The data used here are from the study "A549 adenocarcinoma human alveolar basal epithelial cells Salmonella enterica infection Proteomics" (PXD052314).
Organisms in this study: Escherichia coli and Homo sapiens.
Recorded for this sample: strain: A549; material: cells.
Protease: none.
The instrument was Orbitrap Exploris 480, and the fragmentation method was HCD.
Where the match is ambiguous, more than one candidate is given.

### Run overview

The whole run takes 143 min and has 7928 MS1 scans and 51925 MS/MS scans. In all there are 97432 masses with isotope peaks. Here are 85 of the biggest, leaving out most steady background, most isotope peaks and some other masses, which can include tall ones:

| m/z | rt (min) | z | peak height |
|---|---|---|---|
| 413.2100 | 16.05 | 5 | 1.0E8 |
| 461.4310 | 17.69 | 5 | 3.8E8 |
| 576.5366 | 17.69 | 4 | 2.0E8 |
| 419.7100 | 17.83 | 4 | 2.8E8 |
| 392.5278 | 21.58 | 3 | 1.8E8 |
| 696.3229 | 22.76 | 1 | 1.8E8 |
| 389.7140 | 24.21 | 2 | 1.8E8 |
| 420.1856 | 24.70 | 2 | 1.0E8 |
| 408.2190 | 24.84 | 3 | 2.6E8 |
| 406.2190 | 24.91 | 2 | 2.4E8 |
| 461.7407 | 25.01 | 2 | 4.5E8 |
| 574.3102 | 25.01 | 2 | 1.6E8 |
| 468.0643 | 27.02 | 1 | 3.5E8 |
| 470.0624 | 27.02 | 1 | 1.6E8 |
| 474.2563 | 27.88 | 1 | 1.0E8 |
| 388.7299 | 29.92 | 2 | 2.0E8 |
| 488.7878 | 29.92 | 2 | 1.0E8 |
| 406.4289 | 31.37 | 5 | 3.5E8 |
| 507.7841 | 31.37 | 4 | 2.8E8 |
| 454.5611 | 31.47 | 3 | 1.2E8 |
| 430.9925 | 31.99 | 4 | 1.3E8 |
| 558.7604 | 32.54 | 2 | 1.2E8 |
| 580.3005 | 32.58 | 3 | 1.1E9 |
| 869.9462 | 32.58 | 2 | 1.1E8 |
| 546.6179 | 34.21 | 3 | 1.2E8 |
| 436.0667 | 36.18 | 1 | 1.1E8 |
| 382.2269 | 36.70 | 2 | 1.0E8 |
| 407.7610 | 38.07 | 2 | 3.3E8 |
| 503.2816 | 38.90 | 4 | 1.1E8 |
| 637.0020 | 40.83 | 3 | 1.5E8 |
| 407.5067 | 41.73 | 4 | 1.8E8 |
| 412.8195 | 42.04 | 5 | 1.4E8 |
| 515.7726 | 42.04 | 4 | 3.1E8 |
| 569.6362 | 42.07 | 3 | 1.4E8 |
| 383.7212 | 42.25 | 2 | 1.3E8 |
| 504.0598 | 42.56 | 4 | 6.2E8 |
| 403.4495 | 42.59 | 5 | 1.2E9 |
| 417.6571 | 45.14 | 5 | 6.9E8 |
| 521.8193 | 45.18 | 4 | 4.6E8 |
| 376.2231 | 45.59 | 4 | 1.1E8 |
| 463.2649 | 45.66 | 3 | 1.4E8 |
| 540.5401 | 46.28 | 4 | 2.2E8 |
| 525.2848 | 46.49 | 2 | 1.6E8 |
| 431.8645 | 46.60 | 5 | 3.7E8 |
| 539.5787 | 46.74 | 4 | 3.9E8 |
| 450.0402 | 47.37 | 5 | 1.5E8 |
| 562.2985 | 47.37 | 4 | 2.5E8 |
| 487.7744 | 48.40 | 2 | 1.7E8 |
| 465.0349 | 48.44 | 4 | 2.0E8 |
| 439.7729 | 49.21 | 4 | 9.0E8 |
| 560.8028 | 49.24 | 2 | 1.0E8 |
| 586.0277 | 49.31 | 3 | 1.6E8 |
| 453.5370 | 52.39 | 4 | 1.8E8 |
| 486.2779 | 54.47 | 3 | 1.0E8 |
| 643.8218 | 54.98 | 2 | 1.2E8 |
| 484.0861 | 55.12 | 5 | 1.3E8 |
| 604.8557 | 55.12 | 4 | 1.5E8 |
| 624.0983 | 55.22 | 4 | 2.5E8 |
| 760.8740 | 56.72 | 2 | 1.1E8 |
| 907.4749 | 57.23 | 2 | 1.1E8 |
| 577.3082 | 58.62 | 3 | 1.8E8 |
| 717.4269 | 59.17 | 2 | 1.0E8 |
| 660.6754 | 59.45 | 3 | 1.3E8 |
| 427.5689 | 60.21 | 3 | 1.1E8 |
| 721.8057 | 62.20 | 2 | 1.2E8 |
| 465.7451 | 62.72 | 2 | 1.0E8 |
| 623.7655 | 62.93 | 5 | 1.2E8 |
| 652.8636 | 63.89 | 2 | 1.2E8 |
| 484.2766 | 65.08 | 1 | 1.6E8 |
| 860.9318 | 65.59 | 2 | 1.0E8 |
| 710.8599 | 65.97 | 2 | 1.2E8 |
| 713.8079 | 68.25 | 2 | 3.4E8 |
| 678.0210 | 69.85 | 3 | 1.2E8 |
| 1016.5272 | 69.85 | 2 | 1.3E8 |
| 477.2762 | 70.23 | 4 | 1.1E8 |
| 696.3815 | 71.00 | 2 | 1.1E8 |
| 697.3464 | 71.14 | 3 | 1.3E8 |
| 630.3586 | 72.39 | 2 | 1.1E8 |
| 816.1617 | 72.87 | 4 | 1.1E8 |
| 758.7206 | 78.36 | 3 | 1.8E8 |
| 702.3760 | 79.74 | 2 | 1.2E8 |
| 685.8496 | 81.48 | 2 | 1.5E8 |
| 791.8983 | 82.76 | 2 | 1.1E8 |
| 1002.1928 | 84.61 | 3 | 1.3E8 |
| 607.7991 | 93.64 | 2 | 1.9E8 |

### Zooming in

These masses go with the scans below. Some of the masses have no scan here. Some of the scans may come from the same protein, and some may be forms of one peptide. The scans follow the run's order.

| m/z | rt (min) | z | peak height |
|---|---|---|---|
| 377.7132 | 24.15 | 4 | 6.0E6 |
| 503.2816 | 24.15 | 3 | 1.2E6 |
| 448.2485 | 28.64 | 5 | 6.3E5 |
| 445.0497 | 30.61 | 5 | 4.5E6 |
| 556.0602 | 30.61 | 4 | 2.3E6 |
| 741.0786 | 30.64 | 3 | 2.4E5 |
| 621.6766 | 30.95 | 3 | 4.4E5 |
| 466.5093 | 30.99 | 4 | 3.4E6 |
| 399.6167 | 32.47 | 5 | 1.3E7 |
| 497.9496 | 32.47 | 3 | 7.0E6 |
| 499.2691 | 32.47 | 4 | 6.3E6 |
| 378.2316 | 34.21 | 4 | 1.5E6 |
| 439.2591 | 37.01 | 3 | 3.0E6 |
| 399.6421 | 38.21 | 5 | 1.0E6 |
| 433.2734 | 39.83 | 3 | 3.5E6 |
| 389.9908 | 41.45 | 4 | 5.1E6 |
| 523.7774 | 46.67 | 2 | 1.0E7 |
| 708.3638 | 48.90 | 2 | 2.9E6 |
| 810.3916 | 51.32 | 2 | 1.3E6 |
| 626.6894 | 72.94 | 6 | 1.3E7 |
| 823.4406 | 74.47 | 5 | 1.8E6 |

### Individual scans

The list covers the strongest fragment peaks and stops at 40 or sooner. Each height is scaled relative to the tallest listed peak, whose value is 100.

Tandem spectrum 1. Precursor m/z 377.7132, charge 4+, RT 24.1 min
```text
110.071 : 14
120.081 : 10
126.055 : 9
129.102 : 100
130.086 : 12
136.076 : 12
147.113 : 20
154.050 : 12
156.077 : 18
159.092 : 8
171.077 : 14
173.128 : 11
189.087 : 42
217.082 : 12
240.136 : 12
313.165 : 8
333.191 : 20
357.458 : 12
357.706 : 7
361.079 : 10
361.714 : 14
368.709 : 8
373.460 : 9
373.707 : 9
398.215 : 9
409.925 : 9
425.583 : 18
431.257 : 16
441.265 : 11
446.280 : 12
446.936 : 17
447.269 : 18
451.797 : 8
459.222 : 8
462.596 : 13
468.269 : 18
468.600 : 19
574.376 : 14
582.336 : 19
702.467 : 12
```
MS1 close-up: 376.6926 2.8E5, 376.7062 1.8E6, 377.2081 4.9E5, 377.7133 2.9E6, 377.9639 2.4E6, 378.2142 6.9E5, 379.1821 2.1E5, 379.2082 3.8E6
Assignments: y1 at 147.113, y2 at 333.191, y3 at 446.280, y4 at 574.376, y5 at 702.467, y7^2 at 451.797, y9^2 at 582.336, y10^3 at 431.257, b2 at 217.082, b4 at 459.222, y1-H2O at 129.102, y1-NH3 at 130.086, a2 at 189.087, p-CH4SO^4 at 361.714, p-NH3^4 at 373.460, W immonium at 159.092
Peptide call: SEKNM[+15.9949]SIKKLWK
ID confidence: 99%
Alternative assignments: none close

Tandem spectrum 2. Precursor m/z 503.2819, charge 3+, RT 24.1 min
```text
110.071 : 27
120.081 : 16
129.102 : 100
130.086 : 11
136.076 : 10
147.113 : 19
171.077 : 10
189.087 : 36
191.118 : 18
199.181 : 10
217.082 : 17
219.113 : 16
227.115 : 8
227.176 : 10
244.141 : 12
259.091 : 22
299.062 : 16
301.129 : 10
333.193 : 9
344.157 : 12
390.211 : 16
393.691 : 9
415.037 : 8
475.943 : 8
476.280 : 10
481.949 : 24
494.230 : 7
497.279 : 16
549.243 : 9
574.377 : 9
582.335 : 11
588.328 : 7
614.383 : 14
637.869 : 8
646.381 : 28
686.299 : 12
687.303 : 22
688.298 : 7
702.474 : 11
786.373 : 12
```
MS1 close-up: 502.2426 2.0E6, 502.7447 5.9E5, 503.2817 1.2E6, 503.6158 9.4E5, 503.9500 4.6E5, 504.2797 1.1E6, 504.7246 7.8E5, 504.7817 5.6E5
The same neutral mass as scan 1, at another charge and at about the same time. Recurring here: that scan's b2, y1, y2, y4, y5 and y9^2.
Assignments: y1 at 147.113, y2 at 333.193, y4 at 574.377, y5 at 702.474, y9^2 at 582.335, y10^2 at 646.381, b2 at 217.082, b10^2 at 588.328, y1-H2O at 129.102, y1-NH3 at 130.086, y10-CH4SO^2 at 614.383, y10-NH3^2 at 637.869, a2 at 189.087, p-CH4SO^3 at 481.949, p-H2O^3 at 497.279
Peptide call: SEKNM[+15.9949]SIKKLWK
ID confidence: 99%
Alternative assignments: none close

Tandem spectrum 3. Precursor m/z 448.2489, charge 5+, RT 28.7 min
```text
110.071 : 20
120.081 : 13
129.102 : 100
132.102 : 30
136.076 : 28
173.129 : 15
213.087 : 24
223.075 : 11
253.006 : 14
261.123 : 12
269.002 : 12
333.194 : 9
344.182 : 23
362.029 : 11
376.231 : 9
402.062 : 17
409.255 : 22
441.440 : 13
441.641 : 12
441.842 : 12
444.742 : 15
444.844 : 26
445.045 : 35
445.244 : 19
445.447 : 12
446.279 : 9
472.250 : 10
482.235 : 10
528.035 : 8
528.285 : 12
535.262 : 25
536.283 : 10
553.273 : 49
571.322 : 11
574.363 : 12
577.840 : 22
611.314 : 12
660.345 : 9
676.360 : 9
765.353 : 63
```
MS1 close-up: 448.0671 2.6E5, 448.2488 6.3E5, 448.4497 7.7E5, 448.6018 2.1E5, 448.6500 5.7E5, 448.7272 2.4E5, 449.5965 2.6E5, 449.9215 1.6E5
Assignments: y2 at 333.194, y3 at 446.279, y4 at 574.363, y1-H2O at 129.102, p-NH3^5 at 444.844, p-NH3^5 isotope at 445.045, p-NH3^5 2nd isotope at 445.244, p-NH3^5 3rd isotope at 445.447
Peptide call: KVMQKDSEKNM[+15.9949]SIKKLWK
ID confidence: 40%
Alternative assignments: KVM[+15.9949]QKDSEKNMSIKKLWK (20%)

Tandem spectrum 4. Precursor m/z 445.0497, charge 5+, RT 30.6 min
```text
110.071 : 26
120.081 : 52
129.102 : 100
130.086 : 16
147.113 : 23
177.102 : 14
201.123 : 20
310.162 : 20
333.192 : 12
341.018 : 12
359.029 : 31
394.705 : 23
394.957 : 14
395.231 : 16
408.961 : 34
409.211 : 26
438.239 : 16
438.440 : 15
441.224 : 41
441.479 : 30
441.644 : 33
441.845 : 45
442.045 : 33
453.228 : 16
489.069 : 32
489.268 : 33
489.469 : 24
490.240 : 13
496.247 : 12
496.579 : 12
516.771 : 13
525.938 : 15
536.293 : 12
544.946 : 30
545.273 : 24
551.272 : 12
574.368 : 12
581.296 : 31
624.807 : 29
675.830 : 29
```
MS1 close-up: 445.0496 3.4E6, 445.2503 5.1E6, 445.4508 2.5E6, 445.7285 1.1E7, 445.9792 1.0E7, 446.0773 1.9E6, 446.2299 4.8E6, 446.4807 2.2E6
Against scan 2, the neutral mass is about 713.39 Da heavier. Recurring here: that scan's y1, y2 and y4.
Assignments: y1 at 147.113, y2 at 333.192, y4 at 574.368, y13^3 at 536.293, b7^2 at 409.211, y1-H2O at 129.102, y1-NH3 at 130.086, p-NH3^5 at 441.644, p-NH3^5 isotope at 441.845, p-NH3^5 2nd isotope at 442.045
Peptide call: KVMQKDSEKNMSIKKLWK
ID confidence: 90%
Alternative assignments: none close

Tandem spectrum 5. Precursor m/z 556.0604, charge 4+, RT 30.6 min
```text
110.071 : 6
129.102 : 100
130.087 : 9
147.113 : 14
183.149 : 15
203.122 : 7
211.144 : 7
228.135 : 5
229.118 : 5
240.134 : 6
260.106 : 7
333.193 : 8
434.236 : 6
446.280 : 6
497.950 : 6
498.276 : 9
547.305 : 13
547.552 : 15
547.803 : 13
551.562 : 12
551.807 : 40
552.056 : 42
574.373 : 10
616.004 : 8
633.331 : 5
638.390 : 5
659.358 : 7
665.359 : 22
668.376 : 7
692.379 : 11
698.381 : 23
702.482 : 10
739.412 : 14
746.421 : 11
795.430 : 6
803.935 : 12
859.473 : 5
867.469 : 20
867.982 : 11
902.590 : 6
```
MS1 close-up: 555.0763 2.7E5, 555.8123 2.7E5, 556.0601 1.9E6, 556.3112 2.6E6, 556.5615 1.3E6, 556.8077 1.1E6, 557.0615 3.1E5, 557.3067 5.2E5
Same neutral mass as scan 4, in a different charge state and at about the same time. The peaks in common include that scan's y1, y2 and y4.
Assignments: y1 at 147.113, y2 at 333.193, y3 at 446.280, y4 at 574.373, y7 at 902.590, y10^2 at 638.390, y12^2 at 746.421, y12^3 at 497.950, y13^2 at 803.935, y14^2 at 867.982, y16^3 at 665.359, y17^3 at 698.381, b17^3 at 692.379, y1-H2O at 129.102, y1-NH3 at 130.087, y13-NH3^2 at 795.430, y14-NH3^2 at 859.473, b2-NH3 at 211.144, p-H2O^4 at 551.562, p-NH3^4 at 551.807, internal MQ at 260.106, p-NH3^4 isotope at 552.056
Peptide call: KVMQKDSEKNMSIKKLWK
ID confidence: 99%
Alternative assignments: none close

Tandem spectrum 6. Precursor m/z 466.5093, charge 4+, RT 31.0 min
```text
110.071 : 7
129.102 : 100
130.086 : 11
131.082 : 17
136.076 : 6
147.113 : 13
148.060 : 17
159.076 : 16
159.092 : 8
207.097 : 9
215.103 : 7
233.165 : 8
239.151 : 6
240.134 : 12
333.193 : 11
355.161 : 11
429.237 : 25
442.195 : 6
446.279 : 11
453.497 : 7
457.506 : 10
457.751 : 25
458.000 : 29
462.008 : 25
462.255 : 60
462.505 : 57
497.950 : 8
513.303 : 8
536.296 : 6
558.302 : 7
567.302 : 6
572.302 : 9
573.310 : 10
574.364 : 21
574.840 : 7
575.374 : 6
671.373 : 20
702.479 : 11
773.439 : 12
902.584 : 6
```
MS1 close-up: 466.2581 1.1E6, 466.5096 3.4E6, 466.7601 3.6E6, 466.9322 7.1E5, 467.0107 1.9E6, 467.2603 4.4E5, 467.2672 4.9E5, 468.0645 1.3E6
Compared with scan 4, this peptide measures about 358.20 Da lighter. Recurring here: scan 4's y1, y2, y4 and y13^3.
Assignments: y1 at 147.113, y2 at 333.193, y3 at 446.279, y4 at 574.364, y5 at 702.479, y7 at 902.584, y12^3 at 497.950, y13^3 at 536.296, y1-H2O at 129.102, y1-NH3 at 130.086, b2-H2O at 239.151, b2-NH3 at 240.134, b3-NH3 at 355.161, b4-NH3 at 442.195, p-H2O^4 at 462.008, p-NH3^4 at 462.255, W immonium at 159.092, p-NH3^4 isotope at 462.505
Peptide call: QKDSEKNMSIKKLWK
ID confidence: 99%
Alternative assignments: none close

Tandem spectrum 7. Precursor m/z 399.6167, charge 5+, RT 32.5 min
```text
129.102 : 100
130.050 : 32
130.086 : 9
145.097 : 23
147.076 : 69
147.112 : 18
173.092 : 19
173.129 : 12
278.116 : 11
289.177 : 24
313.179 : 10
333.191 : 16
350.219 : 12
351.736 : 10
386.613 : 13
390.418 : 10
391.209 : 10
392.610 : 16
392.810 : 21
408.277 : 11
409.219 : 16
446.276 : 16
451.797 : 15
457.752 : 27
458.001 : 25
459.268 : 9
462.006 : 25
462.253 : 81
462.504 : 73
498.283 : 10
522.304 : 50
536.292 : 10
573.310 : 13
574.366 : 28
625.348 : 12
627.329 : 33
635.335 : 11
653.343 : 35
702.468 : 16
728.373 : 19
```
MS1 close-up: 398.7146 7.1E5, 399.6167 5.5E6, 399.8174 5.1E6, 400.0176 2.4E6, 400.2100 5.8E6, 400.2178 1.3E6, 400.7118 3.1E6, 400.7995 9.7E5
Against scan 6, this peptide measures about 131.04 Da heavier. Recurring here: scan 6's y1, y2, y3, y4, y5 and y13^3.
Assignments: y1 at 147.112, y2 at 333.191, y3 at 446.276, y4 at 574.366, y5 at 702.468, y5^2 at 351.736, y6^2 at 408.277, y7^2 at 451.797, y13^3 at 536.292, y1-H2O at 129.102, y1-NH3 at 130.086
Peptide call: MQKDSEKNMSIKKLWK
ID confidence: 99%
Alternative assignments: none close

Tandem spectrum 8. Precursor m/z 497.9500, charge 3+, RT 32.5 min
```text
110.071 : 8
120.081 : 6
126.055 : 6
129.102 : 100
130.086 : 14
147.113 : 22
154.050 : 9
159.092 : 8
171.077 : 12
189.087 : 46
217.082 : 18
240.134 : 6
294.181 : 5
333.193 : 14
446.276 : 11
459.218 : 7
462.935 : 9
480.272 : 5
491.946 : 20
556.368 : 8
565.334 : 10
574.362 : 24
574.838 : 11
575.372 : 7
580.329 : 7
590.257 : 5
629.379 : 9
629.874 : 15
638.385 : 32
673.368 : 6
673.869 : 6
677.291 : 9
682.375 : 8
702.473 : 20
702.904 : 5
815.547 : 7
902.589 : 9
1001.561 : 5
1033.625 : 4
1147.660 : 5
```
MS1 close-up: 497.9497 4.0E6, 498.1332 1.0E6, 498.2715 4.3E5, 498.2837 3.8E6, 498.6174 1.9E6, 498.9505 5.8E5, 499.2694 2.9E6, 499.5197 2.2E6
Against scan 1, this peptide measures about 16.00 Da lighter. Shared peaks include scan 1's b2, b4, y1, y2, y3 and y5.
Assignments: y1 at 147.113, y2 at 333.193, y3 at 446.276, y4 at 574.362, y5 at 702.473, y6 at 815.547, y7 at 902.589, y8 at 1033.625, y9 at 1147.660, y10^2 at 638.385, y11^2 at 702.904, b2 at 217.082, b4 at 459.218, b5 at 590.257, b6 at 677.291, b10^2 at 580.329, b11^2 at 673.368, y1-H2O at 129.102, y1-NH3 at 130.086, y9-H2O^2 at 565.334, y10-H2O^2 at 629.379, y10-NH3^2 at 629.874, a2 at 189.087, p-H2O^3 at 491.946, W immonium at 159.092, b11^2 isotope at 673.869
Peptide call: SEKNMSIKKLWK
ID confidence: 99%
Alternative assignments: none close

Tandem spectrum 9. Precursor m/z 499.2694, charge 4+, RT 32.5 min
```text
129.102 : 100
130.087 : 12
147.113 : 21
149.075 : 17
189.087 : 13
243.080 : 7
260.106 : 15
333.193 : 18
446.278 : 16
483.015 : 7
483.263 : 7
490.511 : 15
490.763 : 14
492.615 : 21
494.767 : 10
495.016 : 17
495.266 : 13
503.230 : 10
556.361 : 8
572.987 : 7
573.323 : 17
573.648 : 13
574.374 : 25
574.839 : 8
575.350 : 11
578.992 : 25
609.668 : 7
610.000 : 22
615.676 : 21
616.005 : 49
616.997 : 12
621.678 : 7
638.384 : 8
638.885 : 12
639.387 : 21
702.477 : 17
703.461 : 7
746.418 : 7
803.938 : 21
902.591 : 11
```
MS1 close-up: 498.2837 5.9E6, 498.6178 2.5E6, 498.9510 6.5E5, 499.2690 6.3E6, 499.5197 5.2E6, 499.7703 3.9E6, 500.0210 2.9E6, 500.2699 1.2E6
The same neutral mass as scan 7, at another charge and at about the same time. Shared peaks include scan 7's y1, y2, y3 and y4.
Assignments: y1 at 147.113, y2 at 333.193, y3 at 446.278, y4 at 574.374, y7 at 902.591, y10^2 at 638.384, y12^2 at 746.418, y13^2 at 803.938, y14^3 at 578.992, y15^3 at 621.678, b2 at 260.106, b4 at 503.230, y1-H2O at 129.102, y1-NH3 at 130.087, y4-H2O at 556.361, b2-NH3 at 243.080, p-H2O^4 at 494.767, p-NH3^4 at 495.016, p-NH3^4 isotope at 495.266, y10^2 isotope at 638.885
Peptide call: MQKDSEKNMSIKKLWK
ID confidence: 99%
Alternative assignments: none close

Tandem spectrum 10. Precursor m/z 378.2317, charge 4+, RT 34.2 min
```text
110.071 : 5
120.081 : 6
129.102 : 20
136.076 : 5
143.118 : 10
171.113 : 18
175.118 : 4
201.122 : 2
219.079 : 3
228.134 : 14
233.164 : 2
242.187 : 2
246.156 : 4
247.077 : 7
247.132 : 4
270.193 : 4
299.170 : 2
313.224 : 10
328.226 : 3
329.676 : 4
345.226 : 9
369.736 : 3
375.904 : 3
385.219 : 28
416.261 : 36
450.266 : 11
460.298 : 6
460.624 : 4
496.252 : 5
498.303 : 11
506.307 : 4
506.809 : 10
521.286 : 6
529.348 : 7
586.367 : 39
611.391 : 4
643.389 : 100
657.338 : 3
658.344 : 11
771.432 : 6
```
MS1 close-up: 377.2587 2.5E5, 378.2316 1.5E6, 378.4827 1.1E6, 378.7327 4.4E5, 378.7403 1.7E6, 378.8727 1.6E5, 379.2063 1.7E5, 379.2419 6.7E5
Assignments: y4 at 521.286, y5 at 658.344, y5^2 at 329.676, y6 at 771.432, y7^2 at 450.266, y8^2 at 506.809, y9^3 at 375.904, b2 at 270.193, b3 at 385.219, b4 at 498.303, b5 at 611.391, H immonium at 110.071
Peptide call: RLDILKIHSRKM
ID confidence: 99%
Alternative assignments: none close

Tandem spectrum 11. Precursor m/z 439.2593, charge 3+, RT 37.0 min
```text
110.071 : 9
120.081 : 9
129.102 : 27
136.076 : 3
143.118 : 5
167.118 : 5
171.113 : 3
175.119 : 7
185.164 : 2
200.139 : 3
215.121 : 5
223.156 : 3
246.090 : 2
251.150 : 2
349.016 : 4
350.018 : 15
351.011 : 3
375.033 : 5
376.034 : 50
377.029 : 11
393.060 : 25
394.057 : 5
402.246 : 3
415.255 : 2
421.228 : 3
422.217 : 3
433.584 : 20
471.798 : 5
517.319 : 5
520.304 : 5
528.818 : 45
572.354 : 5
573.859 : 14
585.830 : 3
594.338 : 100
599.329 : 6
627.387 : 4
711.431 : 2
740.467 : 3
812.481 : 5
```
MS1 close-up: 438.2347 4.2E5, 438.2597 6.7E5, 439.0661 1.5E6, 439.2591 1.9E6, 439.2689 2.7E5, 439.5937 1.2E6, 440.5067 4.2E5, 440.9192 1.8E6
Assignments: y1 at 175.119, y3 at 402.246, y5 at 572.354, y7^2 at 415.255, y8^2 at 471.798, y9^2 at 528.818, y10^2 at 594.338, y6-NH3 at 711.431, y7-NH3 at 812.481, y9-NH3^2 at 520.304, y10-NH3^2 at 585.830, p-NH3^3 at 433.584, internal GI-CO at 143.118, internal GI at 171.113, internal MN at 246.090
Peptide call: KMNLTRGINLR
ID confidence: 99%
Alternative assignments: none close

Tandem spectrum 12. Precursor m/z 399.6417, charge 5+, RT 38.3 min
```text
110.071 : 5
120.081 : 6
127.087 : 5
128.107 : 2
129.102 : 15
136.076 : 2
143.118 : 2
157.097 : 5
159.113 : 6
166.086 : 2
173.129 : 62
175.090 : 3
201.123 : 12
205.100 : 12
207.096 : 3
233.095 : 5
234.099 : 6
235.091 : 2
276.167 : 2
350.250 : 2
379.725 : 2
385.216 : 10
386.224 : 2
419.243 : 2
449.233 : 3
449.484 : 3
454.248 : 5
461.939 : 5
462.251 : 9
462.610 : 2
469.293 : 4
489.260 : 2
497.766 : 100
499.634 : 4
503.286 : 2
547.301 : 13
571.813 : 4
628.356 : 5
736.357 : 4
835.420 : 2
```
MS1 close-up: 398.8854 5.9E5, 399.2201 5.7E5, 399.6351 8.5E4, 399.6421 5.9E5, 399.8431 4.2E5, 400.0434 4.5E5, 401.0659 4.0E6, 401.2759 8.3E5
Assignments: y2 at 276.167, y4 at 503.286, y9^2 at 571.813, y10^2 at 628.356, y10^3 at 419.243, y11^3 at 461.939, y12^3 at 499.634, b3 at 385.216, b2-NH3^2 at 127.087, H immonium at 110.071
Peptide call: RLDILKIHSRKMNLTR
ID confidence: 90%
Alternative assignments: none close

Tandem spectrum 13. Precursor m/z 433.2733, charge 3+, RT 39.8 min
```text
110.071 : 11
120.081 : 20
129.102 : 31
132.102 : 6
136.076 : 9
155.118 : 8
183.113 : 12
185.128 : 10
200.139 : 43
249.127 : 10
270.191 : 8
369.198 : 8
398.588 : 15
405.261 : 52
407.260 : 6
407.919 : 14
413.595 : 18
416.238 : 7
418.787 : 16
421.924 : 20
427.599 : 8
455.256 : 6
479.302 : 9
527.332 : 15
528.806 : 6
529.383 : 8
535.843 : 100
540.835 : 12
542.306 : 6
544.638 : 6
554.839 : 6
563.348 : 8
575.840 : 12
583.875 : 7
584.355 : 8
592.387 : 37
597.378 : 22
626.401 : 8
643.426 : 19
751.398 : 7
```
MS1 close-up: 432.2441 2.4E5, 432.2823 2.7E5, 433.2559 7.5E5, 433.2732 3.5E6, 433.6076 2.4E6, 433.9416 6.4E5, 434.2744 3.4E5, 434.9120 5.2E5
Assignments: y1 at 132.102, y4 at 529.383, y5 at 643.426, y9^2 at 535.843, y10^2 at 592.387, b5 at 542.306, y5-NH3 at 626.401, y9-NH3^2 at 527.332, y10-NH3^2 at 583.875, a2 at 200.139, p-NH3^3 at 427.599, internal LR at 270.191
Peptide call: NLTRGINLRKI
ID confidence: 99%
Alternative assignments: none close

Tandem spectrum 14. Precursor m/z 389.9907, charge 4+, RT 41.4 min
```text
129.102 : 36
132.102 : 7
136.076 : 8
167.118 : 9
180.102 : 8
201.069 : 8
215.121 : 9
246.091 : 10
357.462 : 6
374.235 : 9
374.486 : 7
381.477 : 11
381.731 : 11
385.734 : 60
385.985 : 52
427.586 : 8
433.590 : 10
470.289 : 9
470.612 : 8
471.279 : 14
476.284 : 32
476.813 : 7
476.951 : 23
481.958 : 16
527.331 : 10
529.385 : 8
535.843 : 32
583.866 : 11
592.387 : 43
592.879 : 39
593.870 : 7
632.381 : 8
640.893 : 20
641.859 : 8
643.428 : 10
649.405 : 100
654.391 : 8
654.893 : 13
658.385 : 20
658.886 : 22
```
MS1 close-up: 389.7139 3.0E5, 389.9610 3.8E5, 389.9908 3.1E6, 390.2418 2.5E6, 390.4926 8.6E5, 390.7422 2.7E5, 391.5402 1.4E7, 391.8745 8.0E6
Compared with scan 11, this peptide measures about 241.18 Da heavier. Shifted by that mass, divided by the ion's charge: that scan's y3 to 643.428 (y5 here), y7^2 to 535.843 (y9^2 here), y8^2 to 592.387 (y10^2 here), y9^2 to 649.405 (y11^2 here).
Assignments: y1 at 132.102, y4 at 529.385, y5 at 643.428, y9^2 at 535.843, y10^2 at 592.387, y11^2 at 649.405, y12^3 at 476.951, y8-NH3^2 at 476.813, y9-NH3^2 at 527.331, y10-NH3^2 at 583.866, y11-NH3^2 at 640.893, p-NH3^4 at 385.734, internal MN at 246.091, p-NH3^4 isotope at 385.985
Peptide call: KMNLTRGINLRKI
ID confidence: 99%
Alternative assignments: none close

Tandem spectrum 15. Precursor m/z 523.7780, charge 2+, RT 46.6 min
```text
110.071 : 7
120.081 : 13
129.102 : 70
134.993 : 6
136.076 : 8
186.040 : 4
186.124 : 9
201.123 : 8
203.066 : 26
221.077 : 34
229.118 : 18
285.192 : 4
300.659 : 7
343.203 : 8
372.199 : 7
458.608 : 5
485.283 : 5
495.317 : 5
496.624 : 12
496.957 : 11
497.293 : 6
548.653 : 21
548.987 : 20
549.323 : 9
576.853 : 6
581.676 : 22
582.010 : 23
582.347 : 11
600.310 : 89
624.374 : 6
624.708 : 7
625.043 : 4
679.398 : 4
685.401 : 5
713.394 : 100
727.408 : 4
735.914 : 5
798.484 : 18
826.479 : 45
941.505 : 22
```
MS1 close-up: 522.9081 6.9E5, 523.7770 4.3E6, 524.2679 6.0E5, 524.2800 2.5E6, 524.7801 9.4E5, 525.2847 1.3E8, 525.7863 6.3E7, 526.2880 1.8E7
Assignments: y2 at 221.077, b3 at 372.199, b4 at 485.283, b5 at 600.310, b5^2 at 300.659, b6 at 713.394, b7 at 826.479, b8 at 941.505, y2-H2O at 203.066, a6 at 685.401, a7 at 798.484, internal ID-CO at 201.123, internal ID at 229.118
Peptide call: TNRIDILDS
ID confidence: 99%
Alternative assignments: none close

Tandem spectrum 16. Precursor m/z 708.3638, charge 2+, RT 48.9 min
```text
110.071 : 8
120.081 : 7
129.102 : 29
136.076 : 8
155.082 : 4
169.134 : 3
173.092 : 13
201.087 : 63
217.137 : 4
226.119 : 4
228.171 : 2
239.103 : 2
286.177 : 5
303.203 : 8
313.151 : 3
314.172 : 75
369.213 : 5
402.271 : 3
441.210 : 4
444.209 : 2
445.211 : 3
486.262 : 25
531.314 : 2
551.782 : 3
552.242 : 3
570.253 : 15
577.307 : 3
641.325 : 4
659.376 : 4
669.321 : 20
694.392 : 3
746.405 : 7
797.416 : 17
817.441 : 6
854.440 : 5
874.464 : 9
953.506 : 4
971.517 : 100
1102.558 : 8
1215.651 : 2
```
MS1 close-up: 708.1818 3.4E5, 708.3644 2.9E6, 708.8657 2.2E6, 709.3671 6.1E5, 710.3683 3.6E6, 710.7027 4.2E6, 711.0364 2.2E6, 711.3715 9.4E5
Assignments: y3 at 303.203, y4 at 402.271, y5 at 531.314, y7 at 659.376, y8 at 746.405, y9 at 817.441, y10 at 874.464, y11 at 971.517, y11^2 at 486.262, y12 at 1102.558, y12^2 at 551.782, y13 at 1215.651, b2 at 201.087, b3 at 314.172, b4 at 445.211, y11-H2O at 953.506, a2 at 173.092, a3 at 286.177, internal PG at 155.082, internal PGA at 226.119, internal VK at 228.171, internal PGAS at 313.151, internal PGASGA at 441.210
Peptide call: AELMPGASGAEVKGV
ID confidence: 99%
Alternative assignments: none close

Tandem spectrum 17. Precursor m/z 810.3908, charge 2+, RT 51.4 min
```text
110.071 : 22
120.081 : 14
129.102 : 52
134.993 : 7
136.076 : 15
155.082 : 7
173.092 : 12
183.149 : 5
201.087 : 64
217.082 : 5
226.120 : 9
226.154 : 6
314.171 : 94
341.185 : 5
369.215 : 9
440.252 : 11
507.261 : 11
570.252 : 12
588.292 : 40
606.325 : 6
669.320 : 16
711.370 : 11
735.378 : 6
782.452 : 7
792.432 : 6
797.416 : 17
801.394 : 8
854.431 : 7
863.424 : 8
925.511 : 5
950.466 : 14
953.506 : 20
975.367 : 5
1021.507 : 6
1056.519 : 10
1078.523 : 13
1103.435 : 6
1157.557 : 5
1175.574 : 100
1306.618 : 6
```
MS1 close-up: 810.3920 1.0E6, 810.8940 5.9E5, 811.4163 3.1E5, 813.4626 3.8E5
Against scan 16, the neutral mass is about 204.05 Da heavier. Recurring here: scan 16's b2 and b3. Shifted by that mass: that scan's y3 to 507.261 (y5 here), y4 to 606.325 (y6 here), y5 to 735.378 (y7 here), y7 to 863.424 (y9 here), y8 to 950.466 (y10 here).
Assignments: y5 at 507.261, y6 at 606.325, y7 at 735.378, y9 at 863.424, y10 at 950.466, y11 at 1021.507, y12 at 1078.523, y13 at 1175.574, y13^2 at 588.292, y14 at 1306.618, b2 at 201.087, b3 at 314.171, y13-H2O at 1157.557, a2 at 173.092, p-H2O^2 at 801.394, internal PG at 155.082, internal PGA at 226.120
Peptide call: AELMPGASGAEVKGVCT
ID confidence: 98%
Alternative assignments: none close

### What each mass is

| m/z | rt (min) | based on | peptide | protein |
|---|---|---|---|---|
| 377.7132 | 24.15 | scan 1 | SEKNM[+15.9949]SIKKLWK | PSMC5 |
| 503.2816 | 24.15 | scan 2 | SEKNM[+15.9949]SIKKLWK | PSMC5 |
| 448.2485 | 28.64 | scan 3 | KVMQKDSEKNM[+15.9949]SIKKLWK (only a guess) | PSMC5, if the peptide is right |
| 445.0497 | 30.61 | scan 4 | KVMQKDSEKNMSIKKLWK | PSMC5 |
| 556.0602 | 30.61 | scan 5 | KVMQKDSEKNMSIKKLWK | PSMC5 |
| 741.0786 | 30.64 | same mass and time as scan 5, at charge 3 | KVMQKDSEKNMSIKKLWK | PSMC5 |
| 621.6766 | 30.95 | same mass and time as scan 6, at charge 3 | QKDSEKNMSIKKLWK | PSMC5 |
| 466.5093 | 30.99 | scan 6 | QKDSEKNMSIKKLWK | PSMC5 |
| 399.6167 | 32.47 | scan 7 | MQKDSEKNMSIKKLWK | PSMC5 |
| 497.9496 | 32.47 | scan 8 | SEKNMSIKKLWK | PSMC5 |
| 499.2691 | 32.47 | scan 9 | MQKDSEKNMSIKKLWK | PSMC5 |
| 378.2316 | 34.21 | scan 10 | RLDILKIHSRKM | PSMC5 |
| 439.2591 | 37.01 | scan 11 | KMNLTRGINLR | PSMC5 |
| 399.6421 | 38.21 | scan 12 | RLDILKIHSRKMNLTR | PSMC5 |
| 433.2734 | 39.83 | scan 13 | NLTRGINLRKI | PSMC5 |
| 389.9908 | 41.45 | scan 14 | KMNLTRGINLRKI | PSMC5 |
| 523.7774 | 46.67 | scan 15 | TNRIDILDS | PSMC5 |
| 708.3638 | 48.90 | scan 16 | AELMPGASGAEVKGV | PSMC5 |
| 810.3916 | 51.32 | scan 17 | AELMPGASGAEVKGVCT | PSMC5 |
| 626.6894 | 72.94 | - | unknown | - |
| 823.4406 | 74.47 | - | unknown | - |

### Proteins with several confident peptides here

- Scans 1, 2, 4, 5, 6, 7, 8, 9, 10, 11, 12, 13, 14, 15, 16 and 17: 12 peptides of 26S proteasome regulatory subunit 8 (PSMC5, P62195). These scans cover residues 295-303, 325-364 and 389-406 of its 406 residues. Scan 3 may belong here too.